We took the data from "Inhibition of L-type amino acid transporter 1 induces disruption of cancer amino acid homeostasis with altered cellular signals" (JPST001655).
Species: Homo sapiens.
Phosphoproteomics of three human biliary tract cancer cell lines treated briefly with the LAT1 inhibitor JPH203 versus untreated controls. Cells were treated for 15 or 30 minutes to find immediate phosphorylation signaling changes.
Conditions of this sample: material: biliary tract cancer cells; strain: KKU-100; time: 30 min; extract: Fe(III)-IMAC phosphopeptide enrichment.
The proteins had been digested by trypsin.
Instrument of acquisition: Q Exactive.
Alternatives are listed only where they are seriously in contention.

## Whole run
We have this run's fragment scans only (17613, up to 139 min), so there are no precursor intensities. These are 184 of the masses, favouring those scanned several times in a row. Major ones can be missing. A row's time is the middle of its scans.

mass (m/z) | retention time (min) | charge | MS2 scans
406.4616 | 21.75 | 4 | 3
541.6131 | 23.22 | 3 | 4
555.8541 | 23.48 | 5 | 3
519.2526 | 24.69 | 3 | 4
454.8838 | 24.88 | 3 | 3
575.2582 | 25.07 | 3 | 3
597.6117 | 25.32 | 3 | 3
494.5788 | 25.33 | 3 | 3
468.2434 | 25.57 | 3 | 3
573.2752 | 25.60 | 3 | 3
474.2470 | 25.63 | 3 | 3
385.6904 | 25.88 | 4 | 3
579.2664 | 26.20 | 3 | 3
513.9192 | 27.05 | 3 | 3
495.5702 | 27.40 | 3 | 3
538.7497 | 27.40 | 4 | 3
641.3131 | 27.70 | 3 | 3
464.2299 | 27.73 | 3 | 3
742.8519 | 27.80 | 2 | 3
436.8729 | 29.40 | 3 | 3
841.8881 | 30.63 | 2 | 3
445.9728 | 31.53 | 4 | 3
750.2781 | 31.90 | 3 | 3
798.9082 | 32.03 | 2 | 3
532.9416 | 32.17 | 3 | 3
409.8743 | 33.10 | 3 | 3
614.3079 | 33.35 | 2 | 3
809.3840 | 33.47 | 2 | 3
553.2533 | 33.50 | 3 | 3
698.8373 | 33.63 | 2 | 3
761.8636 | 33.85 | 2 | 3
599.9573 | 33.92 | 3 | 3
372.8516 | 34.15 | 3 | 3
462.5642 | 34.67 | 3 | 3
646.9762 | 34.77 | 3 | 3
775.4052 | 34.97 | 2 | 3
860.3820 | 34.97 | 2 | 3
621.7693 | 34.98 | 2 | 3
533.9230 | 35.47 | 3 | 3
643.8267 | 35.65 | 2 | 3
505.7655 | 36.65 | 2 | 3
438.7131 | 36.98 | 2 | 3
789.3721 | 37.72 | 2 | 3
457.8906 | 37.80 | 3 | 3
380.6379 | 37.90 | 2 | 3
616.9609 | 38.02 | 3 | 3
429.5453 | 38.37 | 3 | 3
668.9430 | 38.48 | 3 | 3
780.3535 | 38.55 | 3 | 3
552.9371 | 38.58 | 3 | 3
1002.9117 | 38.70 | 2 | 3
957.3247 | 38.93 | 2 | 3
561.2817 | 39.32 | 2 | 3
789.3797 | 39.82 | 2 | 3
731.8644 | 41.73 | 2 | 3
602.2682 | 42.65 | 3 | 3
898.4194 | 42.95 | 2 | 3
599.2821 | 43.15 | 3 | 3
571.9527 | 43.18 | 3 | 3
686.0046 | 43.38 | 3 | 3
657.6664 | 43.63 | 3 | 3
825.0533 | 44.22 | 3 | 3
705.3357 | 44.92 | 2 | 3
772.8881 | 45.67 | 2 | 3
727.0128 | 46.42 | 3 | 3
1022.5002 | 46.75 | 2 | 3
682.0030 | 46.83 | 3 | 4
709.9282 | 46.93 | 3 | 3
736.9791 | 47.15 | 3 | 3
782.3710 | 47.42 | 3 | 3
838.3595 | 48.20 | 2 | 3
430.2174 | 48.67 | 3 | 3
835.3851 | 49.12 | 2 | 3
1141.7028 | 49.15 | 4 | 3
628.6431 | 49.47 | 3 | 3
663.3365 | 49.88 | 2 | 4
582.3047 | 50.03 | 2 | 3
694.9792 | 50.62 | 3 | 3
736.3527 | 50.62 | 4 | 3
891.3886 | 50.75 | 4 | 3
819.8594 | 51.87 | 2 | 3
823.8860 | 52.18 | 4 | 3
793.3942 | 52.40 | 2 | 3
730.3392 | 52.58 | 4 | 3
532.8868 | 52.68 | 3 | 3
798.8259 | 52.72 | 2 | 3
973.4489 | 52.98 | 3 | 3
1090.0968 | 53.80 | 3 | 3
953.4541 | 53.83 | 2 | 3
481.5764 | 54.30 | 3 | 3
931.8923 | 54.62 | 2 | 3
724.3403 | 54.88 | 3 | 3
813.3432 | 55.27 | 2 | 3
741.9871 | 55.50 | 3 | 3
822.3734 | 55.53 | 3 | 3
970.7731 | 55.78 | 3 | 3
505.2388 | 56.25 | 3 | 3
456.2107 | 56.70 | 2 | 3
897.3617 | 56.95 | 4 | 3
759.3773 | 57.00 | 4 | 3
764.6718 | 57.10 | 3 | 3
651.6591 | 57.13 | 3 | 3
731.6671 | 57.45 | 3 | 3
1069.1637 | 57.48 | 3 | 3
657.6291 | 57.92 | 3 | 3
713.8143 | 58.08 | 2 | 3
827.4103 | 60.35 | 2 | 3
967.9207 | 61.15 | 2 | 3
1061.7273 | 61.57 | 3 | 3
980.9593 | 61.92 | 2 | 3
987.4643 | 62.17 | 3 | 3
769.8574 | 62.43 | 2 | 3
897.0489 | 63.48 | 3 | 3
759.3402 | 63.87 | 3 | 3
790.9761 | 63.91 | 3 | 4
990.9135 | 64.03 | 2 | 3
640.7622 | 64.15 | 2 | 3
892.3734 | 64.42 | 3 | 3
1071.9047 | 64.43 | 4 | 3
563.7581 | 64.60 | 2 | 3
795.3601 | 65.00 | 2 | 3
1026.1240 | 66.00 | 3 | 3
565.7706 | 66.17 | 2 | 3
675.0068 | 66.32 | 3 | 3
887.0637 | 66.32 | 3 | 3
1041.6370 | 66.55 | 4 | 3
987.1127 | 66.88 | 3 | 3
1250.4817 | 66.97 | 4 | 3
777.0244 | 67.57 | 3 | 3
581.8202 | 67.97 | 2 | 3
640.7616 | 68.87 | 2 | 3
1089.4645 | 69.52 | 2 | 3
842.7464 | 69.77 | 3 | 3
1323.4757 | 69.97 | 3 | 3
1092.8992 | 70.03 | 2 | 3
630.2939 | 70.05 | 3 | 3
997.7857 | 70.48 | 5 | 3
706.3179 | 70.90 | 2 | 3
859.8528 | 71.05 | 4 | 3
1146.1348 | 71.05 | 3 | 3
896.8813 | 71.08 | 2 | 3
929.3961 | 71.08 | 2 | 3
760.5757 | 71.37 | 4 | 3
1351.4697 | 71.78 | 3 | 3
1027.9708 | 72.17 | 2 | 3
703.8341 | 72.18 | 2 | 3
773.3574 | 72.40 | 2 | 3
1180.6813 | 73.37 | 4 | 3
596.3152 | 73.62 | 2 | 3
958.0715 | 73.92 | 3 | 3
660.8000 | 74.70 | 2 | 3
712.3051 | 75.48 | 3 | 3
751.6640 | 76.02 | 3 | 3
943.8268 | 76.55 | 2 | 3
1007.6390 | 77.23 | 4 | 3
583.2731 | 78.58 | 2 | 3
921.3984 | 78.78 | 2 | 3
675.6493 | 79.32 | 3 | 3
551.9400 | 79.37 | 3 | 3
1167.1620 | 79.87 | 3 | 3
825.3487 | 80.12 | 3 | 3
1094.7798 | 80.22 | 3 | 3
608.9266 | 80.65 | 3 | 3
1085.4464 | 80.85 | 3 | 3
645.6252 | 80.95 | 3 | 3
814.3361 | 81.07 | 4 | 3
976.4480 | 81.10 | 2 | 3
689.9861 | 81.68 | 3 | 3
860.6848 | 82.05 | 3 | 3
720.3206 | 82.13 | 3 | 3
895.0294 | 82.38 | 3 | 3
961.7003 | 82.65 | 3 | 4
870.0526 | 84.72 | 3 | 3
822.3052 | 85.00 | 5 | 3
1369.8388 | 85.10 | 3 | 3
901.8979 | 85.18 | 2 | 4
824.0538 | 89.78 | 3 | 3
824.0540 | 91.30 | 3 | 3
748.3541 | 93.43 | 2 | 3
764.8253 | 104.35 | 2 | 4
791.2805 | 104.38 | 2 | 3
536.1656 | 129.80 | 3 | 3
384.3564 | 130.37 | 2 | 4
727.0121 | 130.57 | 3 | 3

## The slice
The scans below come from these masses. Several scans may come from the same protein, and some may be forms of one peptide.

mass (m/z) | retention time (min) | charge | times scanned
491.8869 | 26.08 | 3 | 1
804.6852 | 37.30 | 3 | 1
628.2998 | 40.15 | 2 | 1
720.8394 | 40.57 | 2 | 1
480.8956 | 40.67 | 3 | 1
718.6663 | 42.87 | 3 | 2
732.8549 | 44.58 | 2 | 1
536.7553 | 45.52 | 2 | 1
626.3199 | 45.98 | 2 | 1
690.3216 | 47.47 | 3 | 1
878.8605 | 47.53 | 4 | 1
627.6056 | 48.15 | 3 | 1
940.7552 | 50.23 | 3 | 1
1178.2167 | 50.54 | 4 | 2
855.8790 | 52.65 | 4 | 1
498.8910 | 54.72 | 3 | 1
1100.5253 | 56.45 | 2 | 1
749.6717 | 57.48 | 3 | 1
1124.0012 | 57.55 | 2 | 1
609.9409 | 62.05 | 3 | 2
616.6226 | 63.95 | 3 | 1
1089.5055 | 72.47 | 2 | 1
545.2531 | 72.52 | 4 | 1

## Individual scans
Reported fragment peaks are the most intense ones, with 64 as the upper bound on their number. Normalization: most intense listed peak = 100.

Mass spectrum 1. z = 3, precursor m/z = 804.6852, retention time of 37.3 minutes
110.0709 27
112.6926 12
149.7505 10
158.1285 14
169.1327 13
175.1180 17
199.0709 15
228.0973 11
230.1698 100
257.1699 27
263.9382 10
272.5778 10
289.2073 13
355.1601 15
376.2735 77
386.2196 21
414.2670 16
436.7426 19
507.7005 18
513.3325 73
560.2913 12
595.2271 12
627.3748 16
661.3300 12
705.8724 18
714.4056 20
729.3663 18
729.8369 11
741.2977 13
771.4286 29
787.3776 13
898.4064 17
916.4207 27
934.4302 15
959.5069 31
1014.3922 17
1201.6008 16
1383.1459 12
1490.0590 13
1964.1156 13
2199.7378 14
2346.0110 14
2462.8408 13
Peaks accounted for: 376.2735 y1 +K[TMT6plex] | 513.3325 y2 +H | 257.1699 y2²⁺ | 627.3748 y3 +N | 714.4056 y4 +S | 771.4286 y5 +G | 386.2196 y5²⁺ | 436.7426 y6²⁺ +T | 959.5069 y7 +S | 1201.6008 y10 +GGQ | 560.2913 b4-H3PO4 | 661.3300 b5-H3PO4 | 741.2977 b5-H2O | 1014.3922 b8-H3PO4 | 110.0709 imm. H | 230.1698 whole tag
Top candidate: [TMT6plex]-S[Phospho]SSSTGS[Phospho]EVGGQSTGSNHK[TMT6plex], probability 0.25 / [TMT6plex]-SS[Phospho]SSTGS[Phospho]EVGGQSTGSNHK[TMT6plex], probability 0.20 / [TMT6plex]-SSS[Phospho]STGS[Phospho]EVGGQSTGSNHK[TMT6plex], probability 0.20 / [TMT6plex]-SSSS[Phospho]TGS[Phospho]EVGGQSTGSNHK[TMT6plex], probability 0.10
Protein: Trinucleotide repeat-containing gene 6B protein (TNRC6B, Q9UPQ9), if the peptide is right

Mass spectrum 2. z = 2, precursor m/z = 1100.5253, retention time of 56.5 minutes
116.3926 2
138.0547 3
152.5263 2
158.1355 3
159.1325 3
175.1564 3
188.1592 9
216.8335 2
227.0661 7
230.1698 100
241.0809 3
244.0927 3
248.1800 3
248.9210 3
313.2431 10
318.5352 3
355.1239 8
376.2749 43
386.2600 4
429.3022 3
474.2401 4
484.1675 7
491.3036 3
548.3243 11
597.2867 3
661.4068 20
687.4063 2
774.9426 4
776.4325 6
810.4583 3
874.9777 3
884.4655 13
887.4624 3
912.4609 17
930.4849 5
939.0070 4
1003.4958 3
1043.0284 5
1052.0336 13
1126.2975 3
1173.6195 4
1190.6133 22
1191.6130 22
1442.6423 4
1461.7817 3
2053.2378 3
Peaks accounted for: 376.2749 y1 +K[TMT6plex] | 491.3036 y2 +D | 548.3243 y3 +G | 661.4068 y4 +L | 776.4325 y5 +D | 1190.6133 y9 | 887.4624 y6-H2O | 227.0661 b2-H3PO4 | 355.1239 b3-H3PO4 | 484.1675 b4-H3PO4 | 912.4609 b6-H3PO4 | 230.1698 whole tag | 1191.6130 y9+i
Top candidate: [Acetyl]-S[Phospho]DQEAK[TMT6plex]PSTEDLGDK[TMT6plex], probability 0.99
Protein: Small ubiquitin-related modifier 1 (SUMO1, P63165)

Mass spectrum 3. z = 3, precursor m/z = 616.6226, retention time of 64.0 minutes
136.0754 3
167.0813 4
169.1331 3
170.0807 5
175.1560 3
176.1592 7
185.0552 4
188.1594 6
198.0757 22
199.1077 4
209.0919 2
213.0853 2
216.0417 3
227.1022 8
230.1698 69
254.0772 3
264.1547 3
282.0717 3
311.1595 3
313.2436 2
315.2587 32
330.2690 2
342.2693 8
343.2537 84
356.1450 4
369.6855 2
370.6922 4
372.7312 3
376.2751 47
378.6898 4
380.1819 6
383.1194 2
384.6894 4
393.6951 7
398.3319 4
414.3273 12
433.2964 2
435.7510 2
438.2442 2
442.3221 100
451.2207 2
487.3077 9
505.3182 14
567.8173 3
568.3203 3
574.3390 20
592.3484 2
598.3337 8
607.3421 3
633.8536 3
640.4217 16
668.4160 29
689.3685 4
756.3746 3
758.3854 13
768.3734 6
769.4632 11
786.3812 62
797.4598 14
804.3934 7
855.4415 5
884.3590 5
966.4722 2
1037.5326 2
Peaks accounted for: 376.2751 y1 +K[TMT6plex] | 505.3182 y2 +E | 343.2537 b1 +[TMT6plex]-I | 442.3221 b2 +V | 668.4160 b4 +PE | 797.4598 b5 +E | 487.3077 y2-H2O | 574.3390 y3-H3PO4 | 689.3685 y4-H3PO4 | 315.2587 a1 | 414.3273 a2 | 640.4217 a4 | 769.4632 a5 | 199.1077 internal PE-CO | 209.0919 internal PE-H2O | 227.1022 internal PE | 356.1450 internal PEE | 230.1698 whole tag
Top candidate: [TMT6plex]-IVPEEPS[Phospho]DS[Phospho]EK[TMT6plex], probability 0.99
Protein: Protein phosphatase 1 regulatory subunit 15B (PPP1R15B, Q5SWA1)

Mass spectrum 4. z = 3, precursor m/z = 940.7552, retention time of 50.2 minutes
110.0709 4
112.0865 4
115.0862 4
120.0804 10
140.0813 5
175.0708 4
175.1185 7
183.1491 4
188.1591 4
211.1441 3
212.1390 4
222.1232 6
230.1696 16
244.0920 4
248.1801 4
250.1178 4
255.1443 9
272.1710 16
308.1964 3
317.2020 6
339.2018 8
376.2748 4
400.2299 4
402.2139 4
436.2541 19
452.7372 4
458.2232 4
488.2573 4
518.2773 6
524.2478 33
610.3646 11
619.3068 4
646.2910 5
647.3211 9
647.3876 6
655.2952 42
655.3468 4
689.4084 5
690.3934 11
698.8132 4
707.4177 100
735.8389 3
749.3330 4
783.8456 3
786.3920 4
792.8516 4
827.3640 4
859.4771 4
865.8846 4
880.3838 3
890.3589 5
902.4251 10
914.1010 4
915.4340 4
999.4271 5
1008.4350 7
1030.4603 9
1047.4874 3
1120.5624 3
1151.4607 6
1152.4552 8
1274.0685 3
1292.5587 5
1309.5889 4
Peaks accounted for: 175.1185 y1 +R | 272.1710 y2 +P | 400.2299 y3 +Q | 610.3646 y5 +PL | 707.4177 y6 +P | 317.2020 b1 +[TMT6plex]-S | 518.2773 b3 +SN | 647.3211 b4 +E | 402.2139 b5²⁺ +R | 1047.4874 b7 +ED | 524.2478 b7²⁺ | 1309.5889 b9 +FD | 655.2952 b9²⁺ | 698.8132 b10²⁺ +S | 749.3330 b11²⁺ +T | 792.8516 b12²⁺ +S | 255.1443 y2-NH3 | 690.3934 y6-NH3 | 786.3920 b5-NH3 | 915.4340 b6-NH3 | 458.2232 b6-NH3²⁺ | 1030.4603 b7-NH3 | 1292.5587 b9-NH3 | 646.2910 b9-H2O²⁺ | 783.8456 b12-H2O²⁺ | 827.3640 b13-H3PO4²⁺ | 1008.4350 b17-H3PO4²⁺ | 175.0708 internal SS | 183.1491 internal PL-CO | 211.1441 internal PL | 244.0920 internal NE | 308.1964 internal PPL | 339.2018 internal PLQ | 436.2541 internal PPLQ | 112.0865 imm. R-NH3 | 120.0804 imm. F | 230.1696 whole tag
Top candidate: [TMT6plex]-SSNEREDFDSTSS[Phospho]SSSTPPLQPR, probability 0.30 / [TMT6plex]-SSNEREDFDSTSSSSST[Phospho]PPLQPR, probability 0.25 / [TMT6plex]-SSNEREDFDSTS[Phospho]SSSSTPPLQPR, probability 0.20 / [TMT6plex]-SSNEREDFDSTSSSS[Phospho]STPPLQPR, probability 0.05
Protein: Cullin-4B (CUL4B, Q13620)

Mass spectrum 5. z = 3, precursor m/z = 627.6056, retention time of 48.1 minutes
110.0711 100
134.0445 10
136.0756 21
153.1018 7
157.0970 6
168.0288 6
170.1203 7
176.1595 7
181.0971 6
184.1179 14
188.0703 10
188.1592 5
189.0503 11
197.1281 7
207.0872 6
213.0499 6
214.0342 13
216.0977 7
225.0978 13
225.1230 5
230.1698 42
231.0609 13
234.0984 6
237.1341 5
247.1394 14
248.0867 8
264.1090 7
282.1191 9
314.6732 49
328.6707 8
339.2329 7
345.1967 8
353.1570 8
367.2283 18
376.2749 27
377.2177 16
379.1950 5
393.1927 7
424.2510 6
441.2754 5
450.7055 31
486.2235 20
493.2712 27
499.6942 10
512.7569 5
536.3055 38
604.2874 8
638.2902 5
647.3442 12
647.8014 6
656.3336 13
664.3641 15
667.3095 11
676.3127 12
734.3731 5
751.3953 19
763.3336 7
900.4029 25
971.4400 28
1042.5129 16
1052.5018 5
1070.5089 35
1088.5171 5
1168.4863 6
Peaks accounted for: 134.0445 y1 +D | 248.0867 y2 +N | 367.2283 b1 +[TMT6plex]-H | 184.1179 b1²⁺ | 424.2510 b2 +G | 499.6942 b6²⁺ | 1168.4863 b8 +AV | 231.0609 y2-NH3 | 493.2712 b3-H3PO4 | 247.1394 b3-H3PO4²⁺ | 656.3336 b4-H3PO4 | 328.6707 b4-H3PO4²⁺ | 393.1927 b5-H3PO4²⁺ | 900.4029 b6-H3PO4 | 450.7055 b6-H3PO4²⁺ | 971.4400 b7-H3PO4 | 486.2235 b7-H3PO4²⁺ | 1070.5089 b8-H3PO4 | 604.2874 b9-H3PO4²⁺ | 647.8014 b10-H3PO4²⁺ | 676.3127 b11-H3PO4²⁺ | 339.2329 a1 | 207.0872 internal HS-H2O | 216.0977 internal SGA | 225.0978 internal HS | 237.1341 internal VH | 264.1090 internal HSG-H2O | 282.1191 internal HSG | 353.1570 internal HSGA | 110.0711 imm. H | 136.0756 imm. Y | 230.1698 whole tag
Top candidate: [TMT6plex]-HGS[Phospho]YEDAVHSGALND, probability 0.99
Protein: T-complex protein 1 subunit alpha (TCP1, P17987)

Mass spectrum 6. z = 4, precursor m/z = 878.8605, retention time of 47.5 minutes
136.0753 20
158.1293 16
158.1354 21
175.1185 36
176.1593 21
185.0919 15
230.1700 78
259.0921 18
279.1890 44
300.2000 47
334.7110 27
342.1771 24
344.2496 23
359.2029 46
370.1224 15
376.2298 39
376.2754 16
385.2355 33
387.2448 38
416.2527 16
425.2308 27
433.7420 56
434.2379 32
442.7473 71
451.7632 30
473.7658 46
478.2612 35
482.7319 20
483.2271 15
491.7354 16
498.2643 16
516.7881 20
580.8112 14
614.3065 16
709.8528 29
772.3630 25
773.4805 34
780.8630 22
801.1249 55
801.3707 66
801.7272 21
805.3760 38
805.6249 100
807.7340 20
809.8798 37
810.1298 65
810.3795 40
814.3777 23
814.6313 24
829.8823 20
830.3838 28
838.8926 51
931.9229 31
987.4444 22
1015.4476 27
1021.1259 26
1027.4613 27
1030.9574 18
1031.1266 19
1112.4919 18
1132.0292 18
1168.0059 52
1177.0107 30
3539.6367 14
Peaks accounted for: 175.1185 y1 +R | 359.2029 y3 +PS | 773.4805 y5 +GK[TMT6plex] | 387.2448 y5²⁺ | 451.7632 y6²⁺ +E | 580.8112 y8²⁺ +EE | 709.8528 y10²⁺ +EE | 838.8926 y12²⁺ +EE | 931.9229 y14²⁺ +AD | 300.2000 b3²⁺ +[TMT6plex]-RGR | 491.7354 b6²⁺ +S[Phospho]TD | 342.1771 y3-NH3 | 829.8823 y12-H2O²⁺ | 830.3838 y12-NH3²⁺ | 987.4444 y15-H2O²⁺ | 1030.9574 y16-H3PO4²⁺ | 334.7110 b4-H3PO4²⁺ | 385.2355 b5-H3PO4²⁺ | 442.7473 b6-H3PO4²⁺ | 482.7319 b6-H2O²⁺ | 483.2271 b6-NH3²⁺ | 136.0753 imm. Y | 230.1700 whole tag
Top candidate: [TMT6plex]-RGRS[Phospho]TDEY[Phospho]S[Phospho]EADEEEEEEEGK[TMT6plex]PSR, probability 0.90 / [TMT6plex]-RGRST[Phospho]DEY[Phospho]S[Phospho]EADEEEEEEEGK[TMT6plex]PSR, probability 0.05
Protein: Remodeling and spacing factor 1 (RSF1, Q96T23)

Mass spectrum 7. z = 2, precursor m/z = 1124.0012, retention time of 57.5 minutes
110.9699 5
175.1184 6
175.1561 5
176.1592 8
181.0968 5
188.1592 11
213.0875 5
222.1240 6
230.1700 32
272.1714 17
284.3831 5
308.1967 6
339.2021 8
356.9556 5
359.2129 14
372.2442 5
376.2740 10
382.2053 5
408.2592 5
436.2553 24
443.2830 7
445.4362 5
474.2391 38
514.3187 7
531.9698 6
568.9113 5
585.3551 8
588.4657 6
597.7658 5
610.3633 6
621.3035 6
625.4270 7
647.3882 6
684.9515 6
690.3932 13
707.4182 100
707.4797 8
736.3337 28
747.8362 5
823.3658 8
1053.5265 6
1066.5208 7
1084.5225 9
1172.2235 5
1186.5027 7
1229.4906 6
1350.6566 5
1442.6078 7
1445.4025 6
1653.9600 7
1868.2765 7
Peaks accounted for: 175.1184 y1 +R | 272.1714 y2 +P | 610.3633 y5 +PLQ | 707.4182 y6 +P | 359.2129 b1 +[TMT6plex]-E | 474.2391 b2 +D | 621.3035 b3 +F | 736.3337 b4 +D | 823.3658 b5 +S | 690.3932 y6-NH3 | 1442.6078 b12-H3PO4 | 308.1967 internal PPL | 339.2021 internal PLQ | 436.2553 internal PPLQ | 230.1700 whole tag
Top candidate: [TMT6plex]-EDFDSTSSSSST[Phospho]PPLQPR, probability 0.35 / [TMT6plex]-EDFDSTS[Phospho]SSSSTPPLQPR, probability 0.10 / [TMT6plex]-EDFDST[Phospho]SSSSSTPPLQPR, probability 0.10 / [TMT6plex]-EDFDSTSSSSS[Phospho]TPPLQPR, probability 0.10
Protein: Cullin-4B (CUL4B, Q13620), if the peptide is right

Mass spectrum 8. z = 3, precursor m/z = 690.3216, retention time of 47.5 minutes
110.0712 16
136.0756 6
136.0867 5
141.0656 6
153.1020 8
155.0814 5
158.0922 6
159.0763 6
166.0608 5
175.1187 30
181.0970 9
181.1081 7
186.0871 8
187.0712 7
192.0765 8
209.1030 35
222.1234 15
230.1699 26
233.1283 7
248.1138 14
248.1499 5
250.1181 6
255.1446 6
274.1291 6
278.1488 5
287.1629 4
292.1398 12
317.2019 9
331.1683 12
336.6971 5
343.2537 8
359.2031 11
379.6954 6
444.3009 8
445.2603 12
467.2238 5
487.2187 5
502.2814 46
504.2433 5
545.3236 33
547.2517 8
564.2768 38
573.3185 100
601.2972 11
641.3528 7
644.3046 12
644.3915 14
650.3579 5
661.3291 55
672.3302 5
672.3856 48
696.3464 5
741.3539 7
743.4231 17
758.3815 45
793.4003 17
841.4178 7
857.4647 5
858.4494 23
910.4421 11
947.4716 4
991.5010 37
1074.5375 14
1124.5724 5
Peaks accounted for: no assignments
Top candidate: unidentified

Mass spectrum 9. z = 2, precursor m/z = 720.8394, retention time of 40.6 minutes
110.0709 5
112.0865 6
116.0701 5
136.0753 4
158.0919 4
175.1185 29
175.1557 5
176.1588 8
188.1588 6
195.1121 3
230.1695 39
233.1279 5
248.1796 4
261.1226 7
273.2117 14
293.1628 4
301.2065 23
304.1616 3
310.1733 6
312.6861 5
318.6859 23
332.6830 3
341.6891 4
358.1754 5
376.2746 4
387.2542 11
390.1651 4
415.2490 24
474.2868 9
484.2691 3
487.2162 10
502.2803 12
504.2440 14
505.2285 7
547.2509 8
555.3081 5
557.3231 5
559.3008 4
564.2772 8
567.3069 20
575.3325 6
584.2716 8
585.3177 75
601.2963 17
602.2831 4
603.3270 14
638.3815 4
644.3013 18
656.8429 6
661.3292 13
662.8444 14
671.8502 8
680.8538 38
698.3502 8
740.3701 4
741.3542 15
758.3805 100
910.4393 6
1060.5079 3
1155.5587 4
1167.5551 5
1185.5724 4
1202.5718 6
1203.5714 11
Peaks accounted for: 175.1185 y1 +R | 304.1616 y2 +E | 564.2772 y4 +PY | 661.3292 y5 +P | 758.3805 y6 +P | 301.2065 b1 +[TMT6plex]-A | 415.2490 b2 +N | 502.2803 b3 +S | 158.0919 y1-NH3 | 547.2509 y4-NH3 | 644.3013 y5-NH3 | 740.3701 y6-H2O | 741.3542 y6-NH3 | 484.2691 b3-H2O | 585.3177 b4-H3PO4 | 273.2117 a1 | 387.2542 a2 | 474.2868 a3 | 671.8502 p-H3PO4²⁺ | 195.1121 internal PP | 233.1279 internal PY-CO | 261.1226 internal PY | 358.1754 internal PPY | 390.1651 internal PYE | 487.2162 internal PPYE | 584.2716 internal PPPYE | 112.0865 imm. R-NH3 | 136.0753 imm. Y | 230.1695 whole tag
Top candidate: [TMT6plex]-ANST[Phospho]PPPYER, probability 0.98
Protein: RNA-binding protein 14 (RBM14, Q96PK6)

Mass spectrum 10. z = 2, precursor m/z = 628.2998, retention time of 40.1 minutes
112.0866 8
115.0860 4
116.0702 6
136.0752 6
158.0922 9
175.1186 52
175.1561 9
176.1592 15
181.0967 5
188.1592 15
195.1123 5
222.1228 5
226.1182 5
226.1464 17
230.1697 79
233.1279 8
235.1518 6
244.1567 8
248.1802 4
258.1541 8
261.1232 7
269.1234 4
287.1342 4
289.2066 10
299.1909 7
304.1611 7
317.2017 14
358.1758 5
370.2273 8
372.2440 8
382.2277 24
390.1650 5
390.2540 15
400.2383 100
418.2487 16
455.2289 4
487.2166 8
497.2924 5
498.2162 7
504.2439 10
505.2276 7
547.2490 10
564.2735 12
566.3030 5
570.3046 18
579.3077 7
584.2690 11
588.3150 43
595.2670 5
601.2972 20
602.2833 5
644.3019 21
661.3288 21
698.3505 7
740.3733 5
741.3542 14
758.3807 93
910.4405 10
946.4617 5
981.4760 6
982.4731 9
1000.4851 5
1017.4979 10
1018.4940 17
Against scan 9, this peptide measures about 185.08 Da lighter. The peaks in common include scan 9's y1, y2, y4, y5 and y6. Shifted by that mass: that scan's b3 to 317.2017 (b1 here).
Peaks accounted for: 175.1186 y1 +R | 304.1611 y2 +E | 564.2735 y4 +PY | 661.3288 y5 +P | 758.3807 y6 +P | 317.2017 b1 +[TMT6plex]-S | 498.2162 b2 +T[Phospho] | 595.2670 b3 +P | 158.0922 y1-NH3 | 287.1342 y2-NH3 | 547.2490 y4-NH3 | 644.3019 y5-NH3 | 740.3733 y6-H2O | 741.3542 y6-NH3 | 400.2383 b2-H3PO4 | 497.2924 b3-H3PO4 | 289.2066 a1 | 579.3077 p-H3PO4²⁺ | 195.1123 internal PP | 233.1279 internal PY-CO | 261.1232 internal PY | 358.1758 internal PPY | 390.1650 internal PYE | 455.2289 internal PPPY | 487.2166 internal PPYE | 584.2690 internal PPPYE | 112.0866 imm. R-NH3 | 136.0752 imm. Y | 230.1697 whole tag
Top candidate: [TMT6plex]-ST[Phospho]PPPYER, probability 0.98
Protein: RNA-binding protein 14 (RBM14, Q96PK6)

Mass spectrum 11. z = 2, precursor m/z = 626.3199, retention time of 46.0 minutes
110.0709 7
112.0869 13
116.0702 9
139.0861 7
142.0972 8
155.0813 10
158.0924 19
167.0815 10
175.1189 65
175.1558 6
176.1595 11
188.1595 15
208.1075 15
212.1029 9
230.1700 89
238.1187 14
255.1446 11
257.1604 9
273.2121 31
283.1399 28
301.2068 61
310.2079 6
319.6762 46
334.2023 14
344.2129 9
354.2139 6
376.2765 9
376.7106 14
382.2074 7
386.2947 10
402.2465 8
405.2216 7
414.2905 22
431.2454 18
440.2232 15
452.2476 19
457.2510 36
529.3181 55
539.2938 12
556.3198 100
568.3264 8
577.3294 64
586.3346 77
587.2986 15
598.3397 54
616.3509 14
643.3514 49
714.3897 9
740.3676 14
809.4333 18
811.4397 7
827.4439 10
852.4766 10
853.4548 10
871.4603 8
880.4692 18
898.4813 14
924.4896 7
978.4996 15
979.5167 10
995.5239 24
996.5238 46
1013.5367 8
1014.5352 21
Peaks accounted for: 175.1189 y1 +R | 402.2465 y4 +GAV | 556.3198 y6 +PG | 301.2068 b1 +[TMT6plex]-A | 414.2905 b2 +I | 529.3181 b3 +D | 158.0924 y1-NH3 | 257.1604 y2-NH3 | 539.2938 y6-NH3 | 740.3676 y8-H3PO4 | 853.4548 y9-H3PO4 | 598.3397 b4-H3PO4 | 809.4333 b7-H3PO4 | 880.4692 b8-H3PO4 | 273.2121 a1 | 386.2947 a2 | 577.3294 p-H3PO4²⁺ | 155.0813 internal PG | 212.1029 internal PGG | 283.1399 internal PGGA | 382.2074 internal PGGAV | 112.0869 imm. R-NH3 | 230.1700 whole tag
Top candidate: [TMT6plex]-AIDS[Phospho]PGGAVR, probability 0.99
Protein: PH domain leucine-rich repeat-containing protein phosphatase 1 (PHLPP1, O60346)

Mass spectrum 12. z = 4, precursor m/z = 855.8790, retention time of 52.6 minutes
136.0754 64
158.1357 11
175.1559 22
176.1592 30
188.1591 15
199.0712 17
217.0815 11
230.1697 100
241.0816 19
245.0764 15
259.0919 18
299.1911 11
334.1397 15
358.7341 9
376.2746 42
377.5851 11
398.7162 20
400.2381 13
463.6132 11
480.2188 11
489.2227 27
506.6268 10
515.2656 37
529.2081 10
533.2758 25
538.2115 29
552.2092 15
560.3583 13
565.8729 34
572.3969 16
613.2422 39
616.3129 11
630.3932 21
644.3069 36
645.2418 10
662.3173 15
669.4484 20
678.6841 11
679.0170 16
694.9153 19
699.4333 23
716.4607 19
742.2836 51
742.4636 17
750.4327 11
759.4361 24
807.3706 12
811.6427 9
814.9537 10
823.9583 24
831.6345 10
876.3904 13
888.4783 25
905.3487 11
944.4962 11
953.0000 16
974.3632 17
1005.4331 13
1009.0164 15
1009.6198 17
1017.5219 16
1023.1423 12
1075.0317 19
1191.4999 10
Peaks accounted for: 376.2746 y1 +K[TMT6plex] | 716.4607 y4 +PSR | 358.7341 y4²⁺ | 565.8729 y6²⁺ +GK[TMT6plex] | 377.5851 y6³⁺ | 630.3932 y7²⁺ +E | 694.9153 y8²⁺ +E | 463.6132 y8³⁺ | 759.4361 y9²⁺ +E | 506.6268 y9³⁺ | 823.9583 y10²⁺ +E | 888.4783 y11²⁺ +E | 953.0000 y12²⁺ +E | 1017.5219 y13²⁺ +E | 678.6841 y13³⁺ | 1075.0317 y14²⁺ +D | 613.2422 b3 +[TMT6plex]-S[Phospho]TD | 742.2836 b4 +E | 905.3487 b5 +Y | 699.4333 y4-NH3 | 750.4327 y9-H2O²⁺ | 814.9537 y10-H2O²⁺ | 1009.0164 y13-NH3²⁺ | 400.2381 b2-H3PO4 | 515.2656 b3-H3PO4 | 644.3069 b4-H3PO4 | 807.3706 b5-H3PO4 | 974.3632 b6-H3PO4 | 199.0712 internal TD-H2O | 217.0815 internal TD | 241.0816 internal EE-H2O | 245.0764 internal DE | 259.0919 internal EE | 136.0754 imm. Y | 230.1697 whole tag | 679.0170 y13³⁺+i
Top candidate: [TMT6plex]-S[Phospho]TDEYS[Phospho]EADEEEEEEEGK[TMT6plex]PSRK[TMT6plex], probability 0.85 / [TMT6plex]-ST[Phospho]DEYS[Phospho]EADEEEEEEEGK[TMT6plex]PSRK[TMT6plex], probability 0.15
Protein: Remodeling and spacing factor 1 (RSF1, Q96T23)

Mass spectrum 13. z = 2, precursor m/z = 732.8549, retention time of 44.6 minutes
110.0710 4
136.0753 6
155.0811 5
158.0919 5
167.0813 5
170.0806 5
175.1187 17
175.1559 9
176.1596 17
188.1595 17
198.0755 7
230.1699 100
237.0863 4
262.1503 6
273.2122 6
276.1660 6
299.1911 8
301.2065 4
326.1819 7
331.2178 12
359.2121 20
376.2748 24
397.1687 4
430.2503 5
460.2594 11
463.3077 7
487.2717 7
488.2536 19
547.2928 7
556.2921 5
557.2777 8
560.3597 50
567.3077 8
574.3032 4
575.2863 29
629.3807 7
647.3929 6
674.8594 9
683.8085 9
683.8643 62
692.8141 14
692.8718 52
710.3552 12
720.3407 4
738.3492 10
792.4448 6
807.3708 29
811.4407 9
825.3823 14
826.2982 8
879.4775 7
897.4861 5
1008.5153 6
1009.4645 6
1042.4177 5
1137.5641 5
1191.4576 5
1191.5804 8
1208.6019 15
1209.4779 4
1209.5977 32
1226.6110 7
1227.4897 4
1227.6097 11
Peaks accounted for: 376.2748 y1 +K[TMT6plex] | 463.3077 y2 +S | 560.3597 y3 +P | 359.2121 b1 +[TMT6plex]-E | 488.2536 b2 +E | 575.2863 b3 +S | 738.3492 b4 +Y | 629.3807 y4-H3PO4 | 792.4448 y5-H3PO4 | 879.4775 y6-H3PO4 | 1008.5153 y7-H3PO4 | 557.2777 b3-H2O | 720.3407 b4-H2O | 807.3708 b5-H3PO4 | 331.2178 a1 | 460.2594 a2 | 547.2928 a3 | 710.3552 a4 | 683.8643 p-H3PO4²⁺ | 136.0753 imm. Y | 230.1699 whole tag
Top candidate: [TMT6plex]-EESYS[Phospho]PSK[TMT6plex], probability 0.99
Protein: Remodeling and spacing factor 1 (RSF1, Q96T23)

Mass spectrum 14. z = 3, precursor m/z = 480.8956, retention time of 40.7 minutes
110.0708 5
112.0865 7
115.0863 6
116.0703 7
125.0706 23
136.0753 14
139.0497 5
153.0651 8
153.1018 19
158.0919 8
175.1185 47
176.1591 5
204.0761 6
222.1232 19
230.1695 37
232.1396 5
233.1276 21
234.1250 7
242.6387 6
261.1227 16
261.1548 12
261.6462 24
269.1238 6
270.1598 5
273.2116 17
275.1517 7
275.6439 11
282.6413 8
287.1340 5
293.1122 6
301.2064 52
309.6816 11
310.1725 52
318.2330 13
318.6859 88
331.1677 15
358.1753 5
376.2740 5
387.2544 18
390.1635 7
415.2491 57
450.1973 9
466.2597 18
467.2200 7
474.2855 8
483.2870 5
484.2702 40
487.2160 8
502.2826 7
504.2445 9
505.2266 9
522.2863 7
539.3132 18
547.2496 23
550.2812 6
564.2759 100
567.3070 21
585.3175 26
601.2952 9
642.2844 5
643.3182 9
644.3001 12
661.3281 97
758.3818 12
Same neutral mass as scan 9, in a different charge state and at about the same time. Recurring here: that scan's b1, b2, b3, y1, y4, y5 and y6.
Peaks accounted for: 175.1185 y1 +R | 467.2200 y3 +YE | 564.2759 y4 +P | 282.6413 y4²⁺ | 661.3281 y5 +P | 331.1677 y5²⁺ | 758.3818 y6 +P | 301.2064 b1 +[TMT6plex]-A | 415.2491 b2 +N | 502.2826 b3 +S | 158.0919 y1-NH3 | 287.1340 y2-NH3 | 450.1973 y3-NH3 | 547.2496 y4-NH3 | 643.3182 y5-H2O | 644.3001 y5-NH3 | 484.2702 b3-H2O | 585.3175 b4-H3PO4 | 273.2116 a1 | 387.2544 a2 | 474.2855 a3 | 233.1276 internal PY-CO | 261.1227 internal PY | 293.1122 internal YE | 358.1753 internal PPY | 390.1635 internal PYE | 487.2160 internal PPYE | 112.0865 imm. R-NH3 | 136.0753 imm. Y | 230.1695 whole tag
Top candidate: [TMT6plex]-ANST[Phospho]PPPYER, probability 0.75 / [TMT6plex]-ANS[Phospho]TPPPYER, probability 0.25
Protein: RNA-binding protein 14 (RBM14, Q96PK6)

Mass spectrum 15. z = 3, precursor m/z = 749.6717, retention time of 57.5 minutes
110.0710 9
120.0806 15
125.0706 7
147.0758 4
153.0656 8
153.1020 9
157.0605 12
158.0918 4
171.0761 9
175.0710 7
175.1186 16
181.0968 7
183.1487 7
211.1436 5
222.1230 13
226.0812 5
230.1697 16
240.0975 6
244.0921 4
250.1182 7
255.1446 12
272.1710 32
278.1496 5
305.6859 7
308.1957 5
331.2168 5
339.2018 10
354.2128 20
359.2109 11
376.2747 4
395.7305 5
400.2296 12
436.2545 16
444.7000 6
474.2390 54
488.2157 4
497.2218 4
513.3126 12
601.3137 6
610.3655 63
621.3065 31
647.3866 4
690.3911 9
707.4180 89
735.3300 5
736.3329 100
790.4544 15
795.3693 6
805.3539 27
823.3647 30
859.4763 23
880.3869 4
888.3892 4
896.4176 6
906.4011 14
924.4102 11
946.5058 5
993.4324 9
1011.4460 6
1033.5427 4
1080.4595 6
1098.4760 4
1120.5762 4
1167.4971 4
Peaks accounted for: 175.1186 y1 +R | 272.1710 y2 +P | 400.2296 y3 +Q | 513.3126 y4 +L | 610.3655 y5 +P | 305.6859 y5²⁺ | 707.4180 y6 +P | 354.2128 y6²⁺ | 359.2109 b1 +[TMT6plex]-E | 474.2390 b2 +D | 621.3065 b3 +F | 736.3329 b4 +D | 823.3647 b5 +S | 924.4102 b6 +T | 1011.4460 b7 +S | 1098.4760 b8 +S | 158.0918 y1-NH3 | 255.1446 y2-NH3 | 690.3911 y6-NH3 | 790.4544 y7-H3PO4 | 395.7305 y7-H3PO4²⁺ | 805.3539 b5-H2O | 906.4011 b6-H2O | 993.4324 b7-H2O | 1080.4595 b8-H2O | 1167.4971 b9-H2O | 331.2168 a1 | 795.3693 a5 | 896.4176 a6 | 147.0758 internal SS-CO | 157.0605 internal SS-H2O | 175.0710 internal SS | 183.1487 internal PL-CO | 211.1436 internal PL | 308.1957 internal PPL | 339.2018 internal PLQ | 436.2545 internal PPLQ | 120.0806 imm. F | 230.1697 whole tag
Top candidate: [TMT6plex]-EDFDSTSSSSST[Phospho]PPLQPR, probability 0.95
Protein: Cullin-4B (CUL4B, Q13620)

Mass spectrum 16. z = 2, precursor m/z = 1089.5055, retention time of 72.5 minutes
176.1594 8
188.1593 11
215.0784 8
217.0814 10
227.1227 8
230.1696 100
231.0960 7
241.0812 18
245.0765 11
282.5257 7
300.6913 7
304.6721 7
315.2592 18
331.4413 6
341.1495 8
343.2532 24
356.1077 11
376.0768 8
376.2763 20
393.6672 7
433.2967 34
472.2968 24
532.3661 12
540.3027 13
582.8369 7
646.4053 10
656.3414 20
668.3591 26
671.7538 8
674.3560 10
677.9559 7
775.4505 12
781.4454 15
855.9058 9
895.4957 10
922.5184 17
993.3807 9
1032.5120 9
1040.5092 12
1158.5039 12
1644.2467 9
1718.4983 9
Peaks accounted for: 376.2763 y1 +K[TMT6plex] | 433.2967 y2 +G | 532.3661 y3 +V | 646.4053 y4 +N | 775.4505 y5 +E | 922.5184 y6 +F | 343.2532 b1 +[TMT6plex]-I | 472.2968 b2 +E | 656.3414 b4-H3PO4 | 1158.5039 b8-H3PO4 | 315.2592 a1 | 1040.5092 p-H3PO4²⁺ | 230.1696 whole tag
Top candidate: [TMT6plex]-IES[Phospho]DEEEDFENVGK[TMT6plex], probability 0.90
Protein: Remodeling and spacing factor 1 (RSF1, Q96T23)

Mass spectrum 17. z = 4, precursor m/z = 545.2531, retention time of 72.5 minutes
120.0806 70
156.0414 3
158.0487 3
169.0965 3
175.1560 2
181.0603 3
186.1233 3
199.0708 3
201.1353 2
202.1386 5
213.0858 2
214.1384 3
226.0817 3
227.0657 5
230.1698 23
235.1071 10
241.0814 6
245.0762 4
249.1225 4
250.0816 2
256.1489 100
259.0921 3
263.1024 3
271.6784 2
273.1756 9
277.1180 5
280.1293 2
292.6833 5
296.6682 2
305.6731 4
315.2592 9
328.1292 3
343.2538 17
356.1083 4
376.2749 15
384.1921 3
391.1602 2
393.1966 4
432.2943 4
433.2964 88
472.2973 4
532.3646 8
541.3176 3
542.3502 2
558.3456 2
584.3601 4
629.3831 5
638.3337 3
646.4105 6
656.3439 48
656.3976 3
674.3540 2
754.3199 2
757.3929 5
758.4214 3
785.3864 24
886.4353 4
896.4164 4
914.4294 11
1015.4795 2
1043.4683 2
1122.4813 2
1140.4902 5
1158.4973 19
The same neutral mass as scan 16, at another charge and at about the same time. Shared peaks include that scan's b1, b2, y1, y2, y3 and y4.
Peaks accounted for: 376.2749 y1 +K[TMT6plex] | 433.2964 y2 +G | 532.3646 y3 +V | 646.4105 y4 +N | 343.2538 b1 +[TMT6plex]-I | 472.2973 b2 +E | 754.3199 b4 +S[Phospho]D | 629.3831 y4-NH3 | 758.4214 y5-NH3 | 541.3176 b3-H3PO4 | 656.3439 b4-H3PO4 | 785.3864 b5-H3PO4 | 914.4294 b6-H3PO4 | 1043.4683 b7-H3PO4 | 1158.4973 b8-H3PO4 | 315.2592 a1 | 227.0657 internal DE-H2O | 235.1071 internal DF-CO | 241.0814 internal EE-H2O | 245.0762 internal DE | 249.1225 internal FE-CO | 259.0921 internal EE | 263.1024 internal DF | 277.1180 internal FE | 391.1602 internal FEN | 120.0806 imm. F | 230.1698 whole tag
Top candidate: [TMT6plex]-IES[Phospho]DEEEDFENVGK[TMT6plex], probability 0.99
Protein: Remodeling and spacing factor 1 (RSF1, Q96T23)

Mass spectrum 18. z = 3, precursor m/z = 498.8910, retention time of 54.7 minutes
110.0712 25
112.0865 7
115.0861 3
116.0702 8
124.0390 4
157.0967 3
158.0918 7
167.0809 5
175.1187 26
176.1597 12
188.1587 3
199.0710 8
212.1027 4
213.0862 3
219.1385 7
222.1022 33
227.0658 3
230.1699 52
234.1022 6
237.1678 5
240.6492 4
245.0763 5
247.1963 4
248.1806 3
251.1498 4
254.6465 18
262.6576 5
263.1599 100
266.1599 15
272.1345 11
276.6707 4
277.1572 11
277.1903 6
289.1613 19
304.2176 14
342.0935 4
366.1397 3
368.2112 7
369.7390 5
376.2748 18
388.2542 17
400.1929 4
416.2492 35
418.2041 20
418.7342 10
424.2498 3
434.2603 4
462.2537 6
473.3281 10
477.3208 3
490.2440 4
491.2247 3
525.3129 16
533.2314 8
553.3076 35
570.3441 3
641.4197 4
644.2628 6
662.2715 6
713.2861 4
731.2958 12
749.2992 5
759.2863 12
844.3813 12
Peaks accounted for: 175.1187 y1 +R | 289.1613 y2 +N | 418.2041 y3 +E | 533.2314 y4 +D | 662.2715 y5 +E | 416.2492 b1 +[TMT6plex]-W | 553.3076 b2 +H | 277.1572 b2²⁺ | 158.0918 y1-NH3 | 272.1345 y2-NH3 | 400.1929 y3-H2O | 644.2628 y5-H2O | 731.2958 y6-H3PO4 | 844.3813 y7-H3PO4 | 491.2247 y8-H3PO4²⁺ | 368.2112 b4-H3PO4²⁺ | 490.2440 b6-H3PO4²⁺ | 388.2542 a1 | 525.3129 a2 | 110.0712 imm. H | 112.0865 imm. R-NH3 | 230.1699 whole tag
Top candidate: [TMT6plex]-WHLS[Phospho]EDENR, probability 0.99
Protein: Zinc finger and BTB domain-containing protein 8A (ZBTB8A, Q96BR9)

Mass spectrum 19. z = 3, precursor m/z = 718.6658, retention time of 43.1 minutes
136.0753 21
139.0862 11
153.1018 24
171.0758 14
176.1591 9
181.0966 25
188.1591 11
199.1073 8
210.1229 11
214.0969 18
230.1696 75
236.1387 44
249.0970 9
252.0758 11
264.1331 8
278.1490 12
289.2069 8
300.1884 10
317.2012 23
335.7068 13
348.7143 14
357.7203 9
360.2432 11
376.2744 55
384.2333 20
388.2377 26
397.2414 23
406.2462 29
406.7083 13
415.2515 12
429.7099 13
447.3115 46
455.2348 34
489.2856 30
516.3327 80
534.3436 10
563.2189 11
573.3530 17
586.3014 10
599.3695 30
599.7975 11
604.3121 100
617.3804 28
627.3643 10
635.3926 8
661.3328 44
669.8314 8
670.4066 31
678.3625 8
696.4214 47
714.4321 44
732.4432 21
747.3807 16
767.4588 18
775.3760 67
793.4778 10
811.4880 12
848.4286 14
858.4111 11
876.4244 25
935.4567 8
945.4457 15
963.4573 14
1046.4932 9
Peaks accounted for: 376.2744 y1 +K[TMT6plex] | 447.3115 y2 +A | 534.3436 y3 +S | 406.7083 y5²⁺ +PT[Phospho] | 455.2348 y6²⁺ +P | 317.2012 b1 +[TMT6plex]-S | 388.2377 b2 +A | 489.2856 b3 +T | 604.3121 b4 +D | 661.3328 b5 +G | 775.3760 b6 +N | 876.4244 b7 +T | 963.4573 b8 +S | 516.3327 y3-H2O | 617.3804 y4-H3PO4 | 714.4321 y5-H3PO4 | 357.7203 y5-H3PO4²⁺ | 811.4880 y6-H3PO4 | 406.2462 y6-H3PO4²⁺ | 586.3014 b4-H2O | 858.4111 b7-H2O | 945.4457 b8-H2O | 1046.4932 b9-H2O | 289.2069 a1 | 360.2432 a2 | 747.3807 a6 | 848.4286 a7 | 935.4567 a8 | 230.1696 whole tag
Top candidate: [TMT6plex]-SATDGNTSTT[Phospho]PPT[Phospho]SAK[TMT6plex], probability 0.45 / [TMT6plex]-SATDGNTSTT[Phospho]PPTS[Phospho]AK[TMT6plex], probability 0.35 / [TMT6plex]-SATDGNTST[Phospho]TPPT[Phospho]SAK[TMT6plex], probability 0.05
Protein: Cullin-4B (CUL4B, Q13620)

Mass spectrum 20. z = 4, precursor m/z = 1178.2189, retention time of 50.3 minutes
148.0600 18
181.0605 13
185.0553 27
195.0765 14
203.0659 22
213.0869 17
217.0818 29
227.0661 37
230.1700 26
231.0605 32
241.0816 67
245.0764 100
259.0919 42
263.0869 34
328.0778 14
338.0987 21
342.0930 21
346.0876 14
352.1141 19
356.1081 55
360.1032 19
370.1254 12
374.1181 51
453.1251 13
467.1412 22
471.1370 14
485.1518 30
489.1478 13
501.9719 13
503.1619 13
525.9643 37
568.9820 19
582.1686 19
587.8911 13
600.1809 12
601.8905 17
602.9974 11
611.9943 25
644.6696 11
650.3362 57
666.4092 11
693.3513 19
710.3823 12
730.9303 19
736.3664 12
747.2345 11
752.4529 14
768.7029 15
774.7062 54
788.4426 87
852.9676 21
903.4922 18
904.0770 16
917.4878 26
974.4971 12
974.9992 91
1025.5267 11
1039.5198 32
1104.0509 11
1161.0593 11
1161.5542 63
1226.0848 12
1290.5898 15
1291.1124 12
Peaks accounted for: no assignments
Top candidate: none found

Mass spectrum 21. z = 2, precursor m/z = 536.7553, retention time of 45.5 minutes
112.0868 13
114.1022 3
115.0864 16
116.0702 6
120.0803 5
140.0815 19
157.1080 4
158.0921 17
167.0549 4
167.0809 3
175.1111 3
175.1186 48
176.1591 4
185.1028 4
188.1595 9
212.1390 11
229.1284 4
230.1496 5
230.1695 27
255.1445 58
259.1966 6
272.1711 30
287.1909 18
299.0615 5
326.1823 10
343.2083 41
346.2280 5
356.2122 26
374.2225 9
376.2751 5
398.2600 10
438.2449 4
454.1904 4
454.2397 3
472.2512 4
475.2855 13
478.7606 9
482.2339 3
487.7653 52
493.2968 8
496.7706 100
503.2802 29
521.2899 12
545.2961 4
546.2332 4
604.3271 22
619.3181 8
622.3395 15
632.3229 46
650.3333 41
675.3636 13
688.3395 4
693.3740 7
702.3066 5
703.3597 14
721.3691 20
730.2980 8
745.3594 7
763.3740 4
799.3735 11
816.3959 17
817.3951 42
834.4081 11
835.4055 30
Peaks accounted for: 175.1186 y1 +R | 272.1711 y2 +P | 343.2083 y3 +A | 472.2512 y4 +E | 619.3181 y5 +F | 287.1909 b1 +[TMT6plex]-G | 454.1904 b2 +S[Phospho] | 730.2980 b4 +FE | 157.1080 y1-H2O | 158.0921 y1-NH3 | 255.1445 y2-NH3 | 326.1823 y3-NH3 | 454.2397 y4-H2O | 688.3395 y6-H3PO4 | 356.2122 b2-H3PO4 | 503.2802 b3-H3PO4 | 632.3229 b4-H3PO4 | 703.3597 b5-H3PO4 | 259.1966 a1 | 702.3066 a4 | 487.7653 p-H3PO4²⁺ | 112.0868 imm. R-NH3 | 120.0803 imm. F | 230.1695 whole tag
Top candidate: [TMT6plex]-GS[Phospho]FEAPR, probability 0.99
Protein: LIM domain-containing protein ajuba (AJUBA, Q96IF1)

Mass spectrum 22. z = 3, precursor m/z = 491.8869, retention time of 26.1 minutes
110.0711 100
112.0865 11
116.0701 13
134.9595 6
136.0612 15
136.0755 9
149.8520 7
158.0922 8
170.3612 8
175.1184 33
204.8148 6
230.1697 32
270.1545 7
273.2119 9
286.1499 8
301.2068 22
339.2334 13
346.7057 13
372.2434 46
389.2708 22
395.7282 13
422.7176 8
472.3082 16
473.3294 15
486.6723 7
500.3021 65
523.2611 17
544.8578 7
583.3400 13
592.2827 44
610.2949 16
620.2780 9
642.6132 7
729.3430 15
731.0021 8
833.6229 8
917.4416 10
Peaks accounted for: 175.1184 y1 +R | 523.2611 y4 +GYQ | 301.2068 b1 +[TMT6plex]-A | 372.2434 b2 +A | 500.3021 b3 +Q | 158.0922 y1-NH3 | 286.1499 y2-NH3 | 592.2827 y5-H3PO4 | 729.3430 y6-H3PO4 | 583.3400 b4-CH4SO | 273.2119 a1 | 472.3082 a3 | 110.0711 imm. H | 112.0865 imm. R-NH3 | 136.0755 imm. Y | 230.1697 whole tag
Top candidate: [TMT6plex]-AAQM[Oxidation]HS[Phospho]GYQR, probability 0.99
Protein: RNA-binding protein 14 (RBM14, Q96PK6)

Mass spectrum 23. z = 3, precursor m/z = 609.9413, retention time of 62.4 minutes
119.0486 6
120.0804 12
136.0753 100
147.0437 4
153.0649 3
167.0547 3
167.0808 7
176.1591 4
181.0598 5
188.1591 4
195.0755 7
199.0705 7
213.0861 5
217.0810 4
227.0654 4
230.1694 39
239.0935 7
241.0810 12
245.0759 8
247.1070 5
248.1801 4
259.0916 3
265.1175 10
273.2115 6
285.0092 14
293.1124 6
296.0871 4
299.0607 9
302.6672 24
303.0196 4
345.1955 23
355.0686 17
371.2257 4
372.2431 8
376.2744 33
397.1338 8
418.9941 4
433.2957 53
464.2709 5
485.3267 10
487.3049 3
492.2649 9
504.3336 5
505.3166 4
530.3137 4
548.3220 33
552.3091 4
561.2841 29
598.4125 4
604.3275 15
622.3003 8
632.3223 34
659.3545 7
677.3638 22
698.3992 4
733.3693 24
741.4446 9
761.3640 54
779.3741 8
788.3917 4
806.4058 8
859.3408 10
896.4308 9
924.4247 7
Peaks accounted for: 376.2744 y1 +K[TMT6plex] | 433.2957 y2 +G | 548.3220 y3 +D | 677.3638 y4 +E | 806.4058 y5 +E | 345.1955 b1 +[TMT6plex]-D | 492.2649 b2 +F | 859.3408 b5 +S[Phospho]AE | 530.3137 y3-H2O | 659.3545 y4-H2O | 788.3917 y5-H2O | 561.2841 b3-H3PO4 | 632.3223 b4-H3PO4 | 761.3640 b5-H3PO4 | 924.4247 b6-H3PO4 | 464.2709 a2 | 217.0810 internal ED-CO | 227.0654 internal ED-H2O | 241.0810 internal EE-H2O | 245.0759 internal ED | 259.0916 internal EE | 265.1175 internal EY-CO | 293.1124 internal EY | 120.0804 imm. F | 136.0753 imm. Y | 230.1694 whole tag
Top candidate: [TMT6plex]-DFS[Phospho]AEYEEDGK[TMT6plex], probability 0.99
Protein: Apolipoprotein B-100 (APOB, P04114)

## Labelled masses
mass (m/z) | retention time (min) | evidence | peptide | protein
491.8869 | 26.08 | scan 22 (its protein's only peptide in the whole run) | [TMT6plex]-AAQM[Oxidation]HS[Phospho]GYQR | RBM14 (rests on one peptide)
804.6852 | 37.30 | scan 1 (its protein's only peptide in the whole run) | [TMT6plex]-S[Phospho]SSSTGS[Phospho]EVGGQSTGSNHK[TMT6plex] (only a guess) | TNRC6B, if the peptide is right (rests on one peptide)
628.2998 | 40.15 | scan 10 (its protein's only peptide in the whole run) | [TMT6plex]-ST[Phospho]PPPYER | RBM14 (rests on one peptide)
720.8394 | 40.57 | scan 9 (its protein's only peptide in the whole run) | [TMT6plex]-ANST[Phospho]PPPYER | RBM14 (rests on one peptide)
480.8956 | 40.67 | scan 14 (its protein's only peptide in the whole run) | [TMT6plex]-ANST[Phospho]PPPYER (site uncertain) | RBM14 (rests on one peptide)
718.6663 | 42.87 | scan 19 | [TMT6plex]-SATDGNTSTT[Phospho]PPT[Phospho]SAK[TMT6plex] (site uncertain) | CUL4B
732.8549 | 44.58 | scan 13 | [TMT6plex]-EESYS[Phospho]PSK[TMT6plex] | RSF1
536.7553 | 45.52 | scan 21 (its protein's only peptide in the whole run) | [TMT6plex]-GS[Phospho]FEAPR | AJUBA (rests on one peptide)
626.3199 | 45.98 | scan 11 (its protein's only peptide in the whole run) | [TMT6plex]-AIDS[Phospho]PGGAVR | PHLPP1 (rests on one peptide)
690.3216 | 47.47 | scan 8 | unlabelled | -
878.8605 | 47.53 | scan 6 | [TMT6plex]-RGRS[Phospho]TDEY[Phospho]S[Phospho]EADEEEEEEEGK[TMT6plex]PSR (site uncertain) | RSF1
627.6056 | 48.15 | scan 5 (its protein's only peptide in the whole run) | [TMT6plex]-HGS[Phospho]YEDAVHSGALND | TCP1 (rests on one peptide)
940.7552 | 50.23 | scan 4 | [TMT6plex]-SSNEREDFDSTSS[Phospho]SSSTPPLQPR (site uncertain) | CUL4B
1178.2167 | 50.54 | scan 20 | unlabelled | -
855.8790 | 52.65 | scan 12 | [TMT6plex]-S[Phospho]TDEYS[Phospho]EADEEEEEEEGK[TMT6plex]PSRK[TMT6plex] (site uncertain) | RSF1
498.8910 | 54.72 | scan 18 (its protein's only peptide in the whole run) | [TMT6plex]-WHLS[Phospho]EDENR | ZBTB8A (rests on one peptide)
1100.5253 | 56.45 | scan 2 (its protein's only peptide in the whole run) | [Acetyl]-S[Phospho]DQEAK[TMT6plex]PSTEDLGDK[TMT6plex] | SUMO1 (rests on one peptide)
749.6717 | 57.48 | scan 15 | [TMT6plex]-EDFDSTSSSSST[Phospho]PPLQPR | CUL4B
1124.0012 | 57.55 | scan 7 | [TMT6plex]-EDFDSTSSSSST[Phospho]PPLQPR (only a guess) | CUL4B, if the peptide is right
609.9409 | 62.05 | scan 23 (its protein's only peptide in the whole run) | [TMT6plex]-DFS[Phospho]AEYEEDGK[TMT6plex] | APOB (rests on one peptide)
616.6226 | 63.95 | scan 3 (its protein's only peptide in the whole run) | [TMT6plex]-IVPEEPS[Phospho]DS[Phospho]EK[TMT6plex] | PPP1R15B (rests on one peptide)
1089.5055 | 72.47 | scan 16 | [TMT6plex]-IES[Phospho]DEEEDFENVGK[TMT6plex] | RSF1
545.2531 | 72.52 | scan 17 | [TMT6plex]-IES[Phospho]DEEEDFENVGK[TMT6plex] | RSF1

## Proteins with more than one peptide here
- Scans 4, 15 and 19: 3 peptides of Cullin-4B (CUL4B, Q13620). These scans cover residues 40-55 and 69-91 of its 913 residues. Scan 7 may belong here too.
- Scans 6, 12, 13, 16 and 17: 4 peptides of Remodeling and spacing factor 1 (RSF1, Q96T23). These scans cover residues 469-476, 1274-1298 and 1343-1356 of its 1441 residues.
- Scans 9, 10, 14 and 22: 3 peptides of RNA-binding protein 14 (RBM14, Q96PK6). These scans cover residues 569-578 and 658-667 of its 669 residues.